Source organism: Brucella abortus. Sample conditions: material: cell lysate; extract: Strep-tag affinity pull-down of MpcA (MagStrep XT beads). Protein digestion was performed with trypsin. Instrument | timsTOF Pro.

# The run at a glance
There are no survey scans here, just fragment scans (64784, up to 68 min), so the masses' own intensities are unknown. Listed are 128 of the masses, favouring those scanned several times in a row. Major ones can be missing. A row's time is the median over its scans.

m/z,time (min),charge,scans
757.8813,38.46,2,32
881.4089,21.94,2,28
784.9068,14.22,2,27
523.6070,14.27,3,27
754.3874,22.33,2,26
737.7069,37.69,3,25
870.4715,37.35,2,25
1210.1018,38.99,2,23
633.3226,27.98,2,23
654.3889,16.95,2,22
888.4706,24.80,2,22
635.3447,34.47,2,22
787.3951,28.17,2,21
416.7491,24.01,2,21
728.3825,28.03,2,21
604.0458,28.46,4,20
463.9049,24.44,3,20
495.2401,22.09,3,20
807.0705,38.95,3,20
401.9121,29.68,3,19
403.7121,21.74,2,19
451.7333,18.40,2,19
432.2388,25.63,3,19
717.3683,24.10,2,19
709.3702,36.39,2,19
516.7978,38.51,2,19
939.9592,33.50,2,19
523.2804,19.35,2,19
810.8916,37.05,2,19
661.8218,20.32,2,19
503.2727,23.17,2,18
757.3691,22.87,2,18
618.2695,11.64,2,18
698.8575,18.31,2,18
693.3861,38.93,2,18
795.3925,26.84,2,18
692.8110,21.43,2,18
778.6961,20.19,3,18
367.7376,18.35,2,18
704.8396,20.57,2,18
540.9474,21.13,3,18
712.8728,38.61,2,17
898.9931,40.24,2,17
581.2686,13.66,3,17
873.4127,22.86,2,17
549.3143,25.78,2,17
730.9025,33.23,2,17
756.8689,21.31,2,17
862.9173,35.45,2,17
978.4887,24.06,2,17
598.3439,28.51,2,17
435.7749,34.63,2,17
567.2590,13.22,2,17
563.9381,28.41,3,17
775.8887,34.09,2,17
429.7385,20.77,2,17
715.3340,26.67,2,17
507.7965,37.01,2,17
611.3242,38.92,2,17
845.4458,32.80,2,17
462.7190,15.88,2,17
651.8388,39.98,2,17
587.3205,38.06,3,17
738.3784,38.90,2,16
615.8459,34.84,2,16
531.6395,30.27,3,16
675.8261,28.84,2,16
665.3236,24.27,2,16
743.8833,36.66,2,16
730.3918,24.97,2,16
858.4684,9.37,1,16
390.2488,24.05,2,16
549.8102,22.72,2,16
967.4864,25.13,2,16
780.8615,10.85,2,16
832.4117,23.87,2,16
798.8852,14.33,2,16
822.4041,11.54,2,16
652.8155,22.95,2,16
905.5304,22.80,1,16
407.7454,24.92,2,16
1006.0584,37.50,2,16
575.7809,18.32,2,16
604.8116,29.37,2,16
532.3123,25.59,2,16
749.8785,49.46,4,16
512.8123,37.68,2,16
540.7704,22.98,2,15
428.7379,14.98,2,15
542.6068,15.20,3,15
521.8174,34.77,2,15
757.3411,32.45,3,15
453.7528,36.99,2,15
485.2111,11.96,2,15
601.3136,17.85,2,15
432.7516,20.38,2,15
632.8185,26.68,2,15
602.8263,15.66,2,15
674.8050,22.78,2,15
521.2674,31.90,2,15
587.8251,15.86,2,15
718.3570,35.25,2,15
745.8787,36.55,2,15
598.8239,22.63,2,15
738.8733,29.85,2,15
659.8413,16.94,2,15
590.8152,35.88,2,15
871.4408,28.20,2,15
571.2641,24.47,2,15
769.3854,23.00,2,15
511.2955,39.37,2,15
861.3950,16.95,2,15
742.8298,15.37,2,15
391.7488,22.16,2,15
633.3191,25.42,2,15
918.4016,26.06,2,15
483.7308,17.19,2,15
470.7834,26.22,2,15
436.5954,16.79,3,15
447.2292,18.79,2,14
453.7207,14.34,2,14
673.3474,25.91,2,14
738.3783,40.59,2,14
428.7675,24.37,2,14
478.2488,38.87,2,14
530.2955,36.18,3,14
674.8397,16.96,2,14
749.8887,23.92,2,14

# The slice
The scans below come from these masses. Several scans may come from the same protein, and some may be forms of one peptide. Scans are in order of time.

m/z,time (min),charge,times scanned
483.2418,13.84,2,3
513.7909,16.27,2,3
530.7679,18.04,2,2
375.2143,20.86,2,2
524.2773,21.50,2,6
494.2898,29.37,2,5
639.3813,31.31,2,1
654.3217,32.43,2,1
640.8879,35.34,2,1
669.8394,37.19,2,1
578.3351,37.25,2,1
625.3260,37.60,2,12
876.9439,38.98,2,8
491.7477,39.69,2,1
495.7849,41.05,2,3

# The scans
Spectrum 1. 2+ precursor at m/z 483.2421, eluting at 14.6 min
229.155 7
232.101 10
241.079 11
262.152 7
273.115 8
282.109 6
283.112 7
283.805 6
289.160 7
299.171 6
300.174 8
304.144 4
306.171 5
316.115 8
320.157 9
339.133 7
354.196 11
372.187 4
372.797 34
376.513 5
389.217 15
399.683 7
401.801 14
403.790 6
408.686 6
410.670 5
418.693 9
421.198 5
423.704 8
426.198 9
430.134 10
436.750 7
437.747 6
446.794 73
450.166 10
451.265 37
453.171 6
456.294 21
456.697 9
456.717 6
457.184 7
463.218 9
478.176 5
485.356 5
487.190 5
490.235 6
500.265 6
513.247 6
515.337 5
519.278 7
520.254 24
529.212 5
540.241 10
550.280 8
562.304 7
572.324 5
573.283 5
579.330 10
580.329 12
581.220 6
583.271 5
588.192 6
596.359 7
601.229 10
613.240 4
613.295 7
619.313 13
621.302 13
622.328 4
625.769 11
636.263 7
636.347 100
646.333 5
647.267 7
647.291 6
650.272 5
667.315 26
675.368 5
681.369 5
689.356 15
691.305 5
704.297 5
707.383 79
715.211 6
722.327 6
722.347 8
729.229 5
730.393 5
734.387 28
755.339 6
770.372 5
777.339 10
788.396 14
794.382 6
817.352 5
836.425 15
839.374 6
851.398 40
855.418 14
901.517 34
First choice: EEAGQYIR
Conf.: 90%
Close rivals: none
Protein: DNA polymerase I (polA, Q57FP8)
Peak assignments: 636.347 (y(5)) | 707.383 (y(6)) | 451.265 (y(3)) | 836.425 (y(7)) | 241.079 (b(2)-H2O) | 354.196 (y(6)^2+) | 579.330 (y(4)) | 562.304 (y(4)-NH3)

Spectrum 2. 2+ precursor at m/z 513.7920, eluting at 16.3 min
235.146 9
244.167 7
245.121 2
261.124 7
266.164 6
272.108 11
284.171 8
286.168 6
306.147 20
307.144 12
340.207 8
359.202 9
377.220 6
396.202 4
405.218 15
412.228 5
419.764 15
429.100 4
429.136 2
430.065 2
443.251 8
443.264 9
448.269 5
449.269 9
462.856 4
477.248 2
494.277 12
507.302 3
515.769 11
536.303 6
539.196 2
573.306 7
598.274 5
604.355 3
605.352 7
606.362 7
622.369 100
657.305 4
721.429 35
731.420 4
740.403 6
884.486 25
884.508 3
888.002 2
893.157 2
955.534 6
First choice: AAYVPLQHK
Conf.: 99%
Close rivals: none
Protein: DNA polymerase I (polA, Q57FP8)
Peak assignments: 622.369 (y(5)) | 721.429 (y(6)) | 306.147 (b(3)) | 405.218 (b(4)) | 284.171 (y(2)) | 605.352 (y(5)-NH3) | 955.534 (y(8)) | 377.220 (a(4)) | 412.228 (y(3)) | 507.302 (y(4)-H2O) | 884.508 (y(7))

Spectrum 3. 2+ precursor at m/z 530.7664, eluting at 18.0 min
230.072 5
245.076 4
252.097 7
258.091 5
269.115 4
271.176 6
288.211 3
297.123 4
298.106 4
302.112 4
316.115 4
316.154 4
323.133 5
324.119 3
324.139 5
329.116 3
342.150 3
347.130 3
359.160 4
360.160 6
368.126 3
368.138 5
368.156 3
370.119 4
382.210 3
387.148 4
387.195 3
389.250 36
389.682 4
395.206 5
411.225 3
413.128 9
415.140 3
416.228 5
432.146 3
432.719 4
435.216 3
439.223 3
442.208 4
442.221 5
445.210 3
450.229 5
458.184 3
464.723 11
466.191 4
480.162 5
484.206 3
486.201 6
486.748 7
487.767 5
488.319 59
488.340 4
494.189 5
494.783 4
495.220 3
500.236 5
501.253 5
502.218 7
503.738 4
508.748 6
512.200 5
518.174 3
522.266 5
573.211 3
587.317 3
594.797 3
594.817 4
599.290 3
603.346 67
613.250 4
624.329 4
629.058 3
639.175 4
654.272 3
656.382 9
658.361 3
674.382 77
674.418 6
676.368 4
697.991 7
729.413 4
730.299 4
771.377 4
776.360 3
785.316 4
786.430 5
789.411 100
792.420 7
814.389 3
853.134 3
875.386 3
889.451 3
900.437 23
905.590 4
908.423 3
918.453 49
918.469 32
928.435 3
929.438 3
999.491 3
First choice: AAEDADVTLR
Conf.: 99%
Close rivals: none
Protein: DNA polymerase I (polA, Q57FP8)
Peak assignments: 789.411 (y(7)) | 674.382 (y(6)) | 603.346 (y(5)) | 488.319 (y(4)) | 918.453 (y(8)) | 389.250 (y(3)) | 900.437 (y(8)-H2O) | 271.176 (y(2)-NH3) | 395.206 (y(7)^2+) | 316.115 (int. AED) | 387.148 (b(4)) | 245.076 (int. ED) | 654.272 (b(7)-H2O) | 458.184 (b(5)) | 573.211 (b(6))

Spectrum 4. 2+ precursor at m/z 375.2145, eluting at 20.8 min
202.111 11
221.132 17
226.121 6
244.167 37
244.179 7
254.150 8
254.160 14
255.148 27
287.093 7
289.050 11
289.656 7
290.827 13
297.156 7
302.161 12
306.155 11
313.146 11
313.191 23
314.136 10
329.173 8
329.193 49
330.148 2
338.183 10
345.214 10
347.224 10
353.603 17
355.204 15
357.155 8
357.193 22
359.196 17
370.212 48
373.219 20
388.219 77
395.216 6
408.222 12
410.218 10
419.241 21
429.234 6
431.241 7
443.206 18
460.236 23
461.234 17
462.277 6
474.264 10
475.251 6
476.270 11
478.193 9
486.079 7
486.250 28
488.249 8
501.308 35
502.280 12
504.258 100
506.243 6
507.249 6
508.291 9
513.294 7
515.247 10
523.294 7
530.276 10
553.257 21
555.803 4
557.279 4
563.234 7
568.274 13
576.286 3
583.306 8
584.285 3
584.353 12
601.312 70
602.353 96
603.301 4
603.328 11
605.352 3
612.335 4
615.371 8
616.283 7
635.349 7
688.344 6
First choice: FTIGSPK
Conf.: 95%
Close rivals: none
Protein: DNA polymerase I (polA, Q57FP8)
Peak assignments: 602.353 (y(6)) | 388.219 (y(4)) | 370.212 (y(4)-H2O) | 244.167 (y(2)) | 501.308 (y(5)) | 313.191 (y(3)-H2O) | 221.132 (a(2)) | 488.249 (b(5)-H2O)

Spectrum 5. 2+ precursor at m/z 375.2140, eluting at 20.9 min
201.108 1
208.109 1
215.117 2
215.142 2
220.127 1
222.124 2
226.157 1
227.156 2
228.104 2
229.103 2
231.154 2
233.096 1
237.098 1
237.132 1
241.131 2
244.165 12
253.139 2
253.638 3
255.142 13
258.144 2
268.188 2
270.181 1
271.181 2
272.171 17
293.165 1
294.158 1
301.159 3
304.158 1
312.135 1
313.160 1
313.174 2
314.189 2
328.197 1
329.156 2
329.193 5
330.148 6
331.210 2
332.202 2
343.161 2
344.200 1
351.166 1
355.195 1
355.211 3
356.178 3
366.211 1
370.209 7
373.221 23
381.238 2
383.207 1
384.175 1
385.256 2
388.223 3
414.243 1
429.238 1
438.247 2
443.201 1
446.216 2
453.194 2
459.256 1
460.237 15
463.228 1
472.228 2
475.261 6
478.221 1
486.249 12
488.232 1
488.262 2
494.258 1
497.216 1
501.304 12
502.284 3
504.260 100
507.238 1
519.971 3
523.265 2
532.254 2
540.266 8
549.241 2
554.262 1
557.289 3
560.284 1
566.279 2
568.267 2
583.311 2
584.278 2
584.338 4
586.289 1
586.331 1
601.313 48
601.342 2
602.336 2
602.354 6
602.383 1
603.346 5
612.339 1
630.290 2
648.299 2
The same precursor as scan 4 and at about the same time. The peaks in common include that scan's y(2), y(4), y(5) and y(6).
First choice: FTIGSPK
Conf.: 90%
Close rivals: none
Protein: DNA polymerase I (polA, Q57FP8)
Peak assignments: 244.165 (y(2)) | 501.304 (y(5)) | 370.209 (y(4)-H2O) | 602.354 (y(6)) | 584.338 (y(6)-H2O) | 388.223 (y(4)) | 344.200 (b(3)-H2O) | 226.157 (y(2)-H2O) | 366.211 (prec-H2O^2+) | 293.165 (y(6)-NH3^2+)

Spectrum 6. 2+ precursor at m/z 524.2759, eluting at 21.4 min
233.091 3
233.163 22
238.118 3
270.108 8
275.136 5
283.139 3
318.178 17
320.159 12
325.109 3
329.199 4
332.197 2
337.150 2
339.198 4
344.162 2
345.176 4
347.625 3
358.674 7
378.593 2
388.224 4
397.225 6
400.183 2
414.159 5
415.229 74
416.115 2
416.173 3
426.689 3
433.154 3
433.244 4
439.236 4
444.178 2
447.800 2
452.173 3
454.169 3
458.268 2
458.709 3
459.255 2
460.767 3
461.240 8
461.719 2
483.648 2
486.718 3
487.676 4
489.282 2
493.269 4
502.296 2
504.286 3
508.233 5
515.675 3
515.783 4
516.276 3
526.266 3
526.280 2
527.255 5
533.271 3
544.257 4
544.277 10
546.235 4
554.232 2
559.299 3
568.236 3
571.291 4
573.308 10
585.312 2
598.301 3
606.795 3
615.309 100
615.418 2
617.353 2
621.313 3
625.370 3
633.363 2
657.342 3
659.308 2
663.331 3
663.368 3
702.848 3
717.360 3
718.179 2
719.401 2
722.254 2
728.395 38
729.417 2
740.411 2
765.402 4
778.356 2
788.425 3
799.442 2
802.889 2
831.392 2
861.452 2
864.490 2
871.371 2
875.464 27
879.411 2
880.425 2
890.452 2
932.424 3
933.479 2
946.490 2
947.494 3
First choice: TAFIAEPGNK
Conf.: 99%
Close rivals: none
Protein: DNA polymerase I (polA, Q57FP8)
Peak assignments: 615.309 (y(6)) | 415.229 (y(4)) | 728.395 (y(7)) | 875.464 (y(8)) | 318.178 (y(3)) | 320.159 (b(3)) | 544.277 (y(5)) | 461.240 (int. FIAE) | 433.244 (b(4)) | 947.494 (y(9) isotope) | 504.286 (b(5)) | 526.266 (y(5)-H2O) | 332.197 (int. AFI) | 946.490 (y(9))

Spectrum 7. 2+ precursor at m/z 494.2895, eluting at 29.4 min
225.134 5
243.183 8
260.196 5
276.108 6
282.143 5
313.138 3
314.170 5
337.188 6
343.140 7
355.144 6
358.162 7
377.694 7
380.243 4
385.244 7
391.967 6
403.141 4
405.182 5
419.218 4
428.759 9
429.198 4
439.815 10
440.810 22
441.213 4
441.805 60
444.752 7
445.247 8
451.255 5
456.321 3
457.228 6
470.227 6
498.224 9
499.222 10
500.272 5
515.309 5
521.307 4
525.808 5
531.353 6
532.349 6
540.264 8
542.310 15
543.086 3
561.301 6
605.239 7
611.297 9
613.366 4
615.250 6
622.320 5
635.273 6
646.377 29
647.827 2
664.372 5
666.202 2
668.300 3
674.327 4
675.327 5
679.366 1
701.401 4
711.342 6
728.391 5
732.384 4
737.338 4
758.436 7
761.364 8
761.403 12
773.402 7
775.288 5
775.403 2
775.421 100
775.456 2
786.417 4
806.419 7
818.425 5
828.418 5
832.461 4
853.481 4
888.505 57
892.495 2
First choice: VLEDASILK
Conf.: 99%
Close rivals: none
Protein: DNA polymerase I (polA, Q57FP8)
Peak assignments: 775.421 (y(7)) | 888.505 (y(8)) | 646.377 (y(6)) | 385.244 (int. ASIL) | 358.162 (int. LED) | 444.752 (y(8)^2+) | 531.353 (y(5)) | 457.228 (b(4)) | 260.196 (y(2)) | 728.391 (b(7)) | 429.198 (int. LEDA)

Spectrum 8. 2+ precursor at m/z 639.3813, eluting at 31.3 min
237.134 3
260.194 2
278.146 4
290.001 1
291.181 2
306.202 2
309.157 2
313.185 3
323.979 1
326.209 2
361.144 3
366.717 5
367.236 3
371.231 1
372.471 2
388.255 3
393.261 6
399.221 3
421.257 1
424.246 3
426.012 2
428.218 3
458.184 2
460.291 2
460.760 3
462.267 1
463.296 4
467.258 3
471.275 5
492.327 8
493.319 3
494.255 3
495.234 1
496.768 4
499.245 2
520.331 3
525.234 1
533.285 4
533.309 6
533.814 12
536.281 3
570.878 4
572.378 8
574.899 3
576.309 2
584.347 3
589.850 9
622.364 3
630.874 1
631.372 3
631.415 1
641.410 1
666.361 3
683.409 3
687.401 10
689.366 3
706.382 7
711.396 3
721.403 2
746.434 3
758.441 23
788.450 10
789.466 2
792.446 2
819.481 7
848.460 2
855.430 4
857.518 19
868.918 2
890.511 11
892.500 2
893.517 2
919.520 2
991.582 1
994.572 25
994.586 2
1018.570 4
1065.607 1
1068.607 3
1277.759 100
First choice: VLAHVADIAQLK
Conf.: 99%
Close rivals: none
Protein: DNA polymerase I (polA, Q57FP8)
Peak assignments: 1277.759 (prec) | 994.572 (y(9)) | 758.441 (y(7)) | 857.518 (y(8)) | 890.511 (b(9)) | 687.401 (y(6)) | 589.850 (y(11)^2+) | 492.327 (a(5)) | 572.378 (y(5)) | 706.382 (b(7)) | 819.481 (b(8)) | 393.261 (a(4)) | 533.309 (y(10)^2+) | 1018.570 (b(10)) | 428.218 (int. DIAQ) | 388.255 (y(3)) | 520.331 (b(5)) | 313.185 (int. IAQ) | 260.194 (y(2)) | 371.231 (y(3)-NH3) | 421.257 (b(4)) | 1065.607 (y(10)) | 630.874 (prec-NH3^2+)

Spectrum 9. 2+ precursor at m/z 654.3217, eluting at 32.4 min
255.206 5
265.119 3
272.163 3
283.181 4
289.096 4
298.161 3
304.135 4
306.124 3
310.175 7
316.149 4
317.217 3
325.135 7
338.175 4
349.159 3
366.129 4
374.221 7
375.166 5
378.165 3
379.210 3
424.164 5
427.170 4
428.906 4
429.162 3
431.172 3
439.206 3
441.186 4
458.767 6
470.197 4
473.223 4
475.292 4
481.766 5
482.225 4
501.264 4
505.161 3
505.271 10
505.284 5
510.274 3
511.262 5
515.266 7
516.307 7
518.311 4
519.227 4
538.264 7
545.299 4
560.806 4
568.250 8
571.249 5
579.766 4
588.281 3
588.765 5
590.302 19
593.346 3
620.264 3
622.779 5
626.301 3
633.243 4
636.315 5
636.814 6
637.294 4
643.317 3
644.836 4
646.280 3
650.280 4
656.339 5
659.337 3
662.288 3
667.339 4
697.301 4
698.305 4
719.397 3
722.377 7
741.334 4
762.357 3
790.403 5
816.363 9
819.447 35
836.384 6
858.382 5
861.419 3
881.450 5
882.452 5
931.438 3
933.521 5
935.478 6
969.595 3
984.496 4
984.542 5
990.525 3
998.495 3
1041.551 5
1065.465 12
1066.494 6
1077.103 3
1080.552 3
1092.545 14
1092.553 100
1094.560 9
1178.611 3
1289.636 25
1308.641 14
First choice: EHGYVETIFGR
Conf.: 90%
Close rivals: none
Protein: DNA polymerase I (polA, Q57FP8)
Peak assignments: 816.363 (b(7)) | 568.250 (b(5)-H2O) | 722.377 (y(6)) | 1041.551 (y(9)) | 984.496 (y(8)) | 697.301 (b(6)-H2O) | 306.124 (b(3)-H2O) | 349.159 (b(6)-H2O^2+) | 379.210 (y(3)) | 1178.611 (y(10)) | 593.346 (y(5))

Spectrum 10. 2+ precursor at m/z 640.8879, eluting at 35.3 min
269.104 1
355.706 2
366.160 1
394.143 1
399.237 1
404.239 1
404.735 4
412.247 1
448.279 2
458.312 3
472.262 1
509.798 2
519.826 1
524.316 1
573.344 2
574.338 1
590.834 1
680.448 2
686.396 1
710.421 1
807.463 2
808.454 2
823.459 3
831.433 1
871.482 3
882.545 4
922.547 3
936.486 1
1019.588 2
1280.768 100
First choice: LERPLVDVLAR
Conf.: 90%
Close rivals: none
Protein: DNA polymerase I (polA, Q57FP8)
Peak assignments: 1280.768 (prec) | 882.545 (y(8)) | 823.459 (b(7)) | 922.547 (b(8)) | 458.312 (y(4)) | 509.798 (b(9)-NH3^2+) | 573.344 (y(5)) | 519.826 (y(9)^2+) | 399.237 (b(3))

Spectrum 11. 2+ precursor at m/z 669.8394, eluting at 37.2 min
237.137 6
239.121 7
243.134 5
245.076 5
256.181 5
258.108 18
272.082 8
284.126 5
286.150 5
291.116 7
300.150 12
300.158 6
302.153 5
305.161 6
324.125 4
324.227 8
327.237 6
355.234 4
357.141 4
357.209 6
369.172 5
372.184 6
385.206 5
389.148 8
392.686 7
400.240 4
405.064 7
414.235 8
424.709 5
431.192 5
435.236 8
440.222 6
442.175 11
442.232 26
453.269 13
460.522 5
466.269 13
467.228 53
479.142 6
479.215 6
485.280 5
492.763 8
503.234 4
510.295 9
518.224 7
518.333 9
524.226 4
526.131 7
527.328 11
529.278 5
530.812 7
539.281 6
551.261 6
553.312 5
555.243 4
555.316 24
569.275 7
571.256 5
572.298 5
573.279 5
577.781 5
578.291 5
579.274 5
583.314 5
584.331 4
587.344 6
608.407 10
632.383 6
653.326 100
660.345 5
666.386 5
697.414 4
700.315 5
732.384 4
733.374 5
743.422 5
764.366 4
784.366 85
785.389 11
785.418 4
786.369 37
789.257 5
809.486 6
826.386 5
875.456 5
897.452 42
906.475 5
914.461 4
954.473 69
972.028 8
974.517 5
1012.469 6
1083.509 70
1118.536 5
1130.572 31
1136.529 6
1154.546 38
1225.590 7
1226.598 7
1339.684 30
First choice: LAAEGLMSVYER
Conf.: 99%
Close rivals: none
Protein: DNA polymerase I (polA, Q57FP8)
Peak assignments: 653.326 (y(5)) | 784.366 (y(6)) | 1083.509 (y(9)) | 954.473 (y(8)) | 467.228 (y(3)) | 897.452 (y(7)) | 1154.546 (y(10)) | 442.232 (b(5)) | 555.316 (b(6)) | 258.108 (int. AEG) | 414.235 (a(5)) | 569.275 (y(10)-NH3^2+) | 1226.598 (y(11) isotope) | 392.686 (y(6)^2+) | 1225.590 (y(11)) | 479.215 (int. SVYE) | 300.158 (int. EGL) | 440.222 (y(7)-H2O^2+) | 1136.529 (y(10)-H2O) | 286.150 (y(2)-H2O) | 577.781 (y(10)^2+) | 385.206 (b(4)) | 302.153 (int. GLM)

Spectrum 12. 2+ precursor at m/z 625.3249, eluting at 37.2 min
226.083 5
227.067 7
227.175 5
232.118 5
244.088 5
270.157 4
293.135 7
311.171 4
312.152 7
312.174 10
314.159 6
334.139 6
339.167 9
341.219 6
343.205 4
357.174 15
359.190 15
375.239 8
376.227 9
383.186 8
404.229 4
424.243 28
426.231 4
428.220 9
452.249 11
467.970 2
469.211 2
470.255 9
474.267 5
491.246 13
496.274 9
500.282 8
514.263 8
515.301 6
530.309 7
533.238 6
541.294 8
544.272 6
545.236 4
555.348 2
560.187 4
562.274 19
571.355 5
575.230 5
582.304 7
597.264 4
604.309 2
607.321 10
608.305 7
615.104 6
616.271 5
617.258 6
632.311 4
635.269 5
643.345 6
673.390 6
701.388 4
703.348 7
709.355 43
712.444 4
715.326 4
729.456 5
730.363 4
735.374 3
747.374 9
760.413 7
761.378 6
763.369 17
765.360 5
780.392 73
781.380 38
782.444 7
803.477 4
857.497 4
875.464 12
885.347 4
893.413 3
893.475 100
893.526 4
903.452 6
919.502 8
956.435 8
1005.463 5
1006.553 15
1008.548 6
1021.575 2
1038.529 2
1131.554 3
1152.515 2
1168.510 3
First choice: ENILAFADQTK
Conf.: 99%
Close rivals: none
Protein: DNA polymerase I (polA, Q57FP8)
Peak assignments: 893.475 (y(8)) | 780.392 (y(7)) | 709.355 (y(6)) | 562.274 (y(5)) | 763.369 (y(7)-NH3) | 357.174 (b(3)) | 359.190 (y(3)-NH3) | 1006.553 (y(9)) | 491.246 (y(4)) | 875.464 (y(8)-H2O) | 452.249 (b(4)-H2O) | 339.167 (b(3)-H2O) | 470.255 (b(4)) | 541.294 (b(5)) | 227.067 (b(2)-NH3) | 544.272 (y(5)-H2O) | 334.139 (int. FAD) | 341.219 (int. NIL) | 226.083 (b(2)-H2O) | 227.175 (int. IL) | 244.088 (b(2))

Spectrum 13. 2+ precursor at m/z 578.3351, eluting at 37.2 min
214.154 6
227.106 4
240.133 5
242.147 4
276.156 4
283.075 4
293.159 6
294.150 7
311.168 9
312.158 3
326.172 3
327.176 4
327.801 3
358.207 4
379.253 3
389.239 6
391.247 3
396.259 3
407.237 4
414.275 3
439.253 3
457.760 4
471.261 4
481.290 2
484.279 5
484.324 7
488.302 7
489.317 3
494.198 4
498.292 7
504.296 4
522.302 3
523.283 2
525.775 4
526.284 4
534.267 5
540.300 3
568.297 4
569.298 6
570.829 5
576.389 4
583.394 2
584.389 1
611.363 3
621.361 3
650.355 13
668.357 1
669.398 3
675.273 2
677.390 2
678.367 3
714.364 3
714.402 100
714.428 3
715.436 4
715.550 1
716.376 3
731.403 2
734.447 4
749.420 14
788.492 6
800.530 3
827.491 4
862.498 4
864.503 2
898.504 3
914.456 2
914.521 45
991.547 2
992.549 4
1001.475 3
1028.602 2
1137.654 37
First choice: QISIPEVIEK
Conf.: 99%
Close rivals: none
Protein: DNA polymerase I (polA, Q57FP8)
Peak assignments: 714.402 (y(6)) | 914.521 (y(8)) | 749.420 (b(7)-H2O) | 650.355 (b(6)-H2O) | 311.168 (b(3)-H2O) | 488.302 (y(4)) | 389.239 (y(3)) | 214.154 (a(2)) | 242.147 (b(2)) | 276.156 (y(2)) | 827.491 (y(7)) | 457.760 (y(8)^2+) | 992.549 (b(9)-NH3) | 862.498 (b(8)-H2O) | 568.297 (int. PEVIE) | 522.302 (b(5)-NH3) | 312.158 (b(3)-NH3) | 439.253 (int. IPEV) | 326.172 (int. PEV) | 991.547 (b(9)-H2O) | 668.357 (b(6))

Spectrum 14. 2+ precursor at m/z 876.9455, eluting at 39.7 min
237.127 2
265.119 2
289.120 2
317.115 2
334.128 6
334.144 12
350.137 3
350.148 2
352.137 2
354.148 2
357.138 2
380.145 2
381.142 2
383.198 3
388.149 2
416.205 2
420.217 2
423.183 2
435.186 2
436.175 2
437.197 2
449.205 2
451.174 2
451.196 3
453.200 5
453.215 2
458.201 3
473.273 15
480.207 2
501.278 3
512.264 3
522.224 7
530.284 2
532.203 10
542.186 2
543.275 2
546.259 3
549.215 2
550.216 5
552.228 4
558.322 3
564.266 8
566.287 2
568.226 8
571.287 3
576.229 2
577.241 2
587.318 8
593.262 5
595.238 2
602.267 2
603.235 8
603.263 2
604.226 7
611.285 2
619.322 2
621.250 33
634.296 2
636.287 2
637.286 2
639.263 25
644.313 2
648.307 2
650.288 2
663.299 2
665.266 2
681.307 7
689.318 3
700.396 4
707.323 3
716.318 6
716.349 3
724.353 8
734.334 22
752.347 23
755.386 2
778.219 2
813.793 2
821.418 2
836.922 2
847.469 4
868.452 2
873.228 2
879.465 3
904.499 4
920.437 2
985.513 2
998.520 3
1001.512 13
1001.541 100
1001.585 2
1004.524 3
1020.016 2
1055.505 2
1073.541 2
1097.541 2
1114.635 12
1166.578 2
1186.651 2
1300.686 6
First choice: STYTDALPGFINPQTK
Conf.: 99%
Close rivals: none
Protein: DNA polymerase I (polA, Q57FP8)
Peak assignments: 1001.541 (y(9)) | 621.250 (b(6)-H2O) | 639.263 (b(6)) | 752.347 (b(7)) | 734.334 (b(7)-H2O) | 473.273 (y(4)) | 334.144 (b(3)-H2O) | 1114.635 (y(10)) | 568.226 (b(5)) | 587.318 (y(5)) | 724.353 (a(7)) | 1300.686 (y(12)) | 453.200 (b(4)) | 550.216 (b(5)-H2O) | 847.469 (y(7)) | 904.499 (y(8)) | 700.396 (y(6)) | 501.278 (y(9)^2+) | 380.145 (int. YTD) | 265.119 (int. TY) | 435.186 (b(4)-H2O) | 1166.578 (b(11))

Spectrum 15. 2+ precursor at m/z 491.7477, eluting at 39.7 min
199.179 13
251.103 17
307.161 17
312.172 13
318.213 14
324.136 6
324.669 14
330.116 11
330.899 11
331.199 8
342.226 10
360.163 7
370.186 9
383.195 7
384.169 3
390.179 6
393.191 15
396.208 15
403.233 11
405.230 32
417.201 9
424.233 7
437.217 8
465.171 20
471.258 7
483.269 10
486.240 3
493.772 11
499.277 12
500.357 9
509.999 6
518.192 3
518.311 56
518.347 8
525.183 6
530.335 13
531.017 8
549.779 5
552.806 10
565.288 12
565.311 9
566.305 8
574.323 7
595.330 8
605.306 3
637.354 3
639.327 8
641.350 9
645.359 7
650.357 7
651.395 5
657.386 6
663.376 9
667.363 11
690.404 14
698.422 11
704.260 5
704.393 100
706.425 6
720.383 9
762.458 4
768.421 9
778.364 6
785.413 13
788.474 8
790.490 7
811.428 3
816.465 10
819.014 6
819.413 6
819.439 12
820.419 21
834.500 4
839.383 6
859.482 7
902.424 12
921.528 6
First choice: YDWLVMR
Conf.: 95%
Close rivals: none
Protein: DNA polymerase I (polA, Q57FP8)
Peak assignments: 704.393 (y(5)) | 518.311 (y(4)) | 405.230 (y(3)) | 465.171 (b(3)) | 251.103 (a(2)) | 819.413 (y(6))

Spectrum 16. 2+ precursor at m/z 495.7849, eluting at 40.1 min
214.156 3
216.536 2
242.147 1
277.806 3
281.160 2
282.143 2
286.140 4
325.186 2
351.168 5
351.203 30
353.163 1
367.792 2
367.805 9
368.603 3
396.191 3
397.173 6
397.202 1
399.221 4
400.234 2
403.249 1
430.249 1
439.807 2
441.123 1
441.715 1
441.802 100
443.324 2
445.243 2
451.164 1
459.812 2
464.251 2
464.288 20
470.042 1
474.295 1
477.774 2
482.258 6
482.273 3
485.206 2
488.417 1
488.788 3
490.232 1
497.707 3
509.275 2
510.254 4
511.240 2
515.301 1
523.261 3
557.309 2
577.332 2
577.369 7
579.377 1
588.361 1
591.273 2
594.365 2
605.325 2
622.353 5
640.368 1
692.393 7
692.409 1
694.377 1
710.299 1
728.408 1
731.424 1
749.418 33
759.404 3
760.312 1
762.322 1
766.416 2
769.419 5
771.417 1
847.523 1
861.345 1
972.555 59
First choice: QLGDILFGK
Conf.: 99%
Close rivals: none
Protein: DNA polymerase I (polA, Q57FP8)
Peak assignments: 749.418 (y(7)) | 351.203 (y(3)) | 464.288 (y(4)) | 577.369 (y(5)) | 692.393 (y(6)) | 397.173 (b(4)-NH3) | 769.419 (b(7)-H2O) | 622.353 (b(6)-H2O) | 286.140 (int. LGD) | 510.254 (b(5)-NH3) | 399.221 (int. LGDI) | 396.191 (b(4)-H2O) | 214.156 (a(2)) | 509.275 (b(5)-H2O) | 282.143 (b(3)-NH3) | 281.160 (b(3)-H2O) | 640.368 (b(6)) | 242.147 (b(2))

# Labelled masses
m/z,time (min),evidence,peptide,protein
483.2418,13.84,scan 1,EEAGQYIR,polA
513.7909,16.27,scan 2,AAYVPLQHK,polA
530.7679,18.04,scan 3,AAEDADVTLR,polA
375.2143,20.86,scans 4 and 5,FTIGSPK,polA
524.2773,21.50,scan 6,TAFIAEPGNK,polA
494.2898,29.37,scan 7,VLEDASILK,polA
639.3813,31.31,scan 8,VLAHVADIAQLK,polA
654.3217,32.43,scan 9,EHGYVETIFGR,polA
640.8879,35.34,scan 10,LERPLVDVLAR,polA
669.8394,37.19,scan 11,LAAEGLMSVYER,polA
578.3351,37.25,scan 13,QISIPEVIEK,polA
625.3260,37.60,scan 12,ENILAFADQTK,polA
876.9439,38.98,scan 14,STYTDALPGFINPQTK,polA
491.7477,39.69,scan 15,YDWLVMR,polA
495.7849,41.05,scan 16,QLGDILFGK,polA

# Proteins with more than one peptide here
- Scans 1, 2, 3, 4, 5, 6, 7, 8, 9, 10, 11, 12, 13, 14, 15 and 16: 15 peptides of DNA polymerase I (polA, Q57FP8). These scans cover residues 165-174, 234-244, 419-427, 455-463, 470-476, 544-553, 562-584, 623-638, 684-699, 737-746, 759-770, 828-835 and 857-867 of its 978 residues.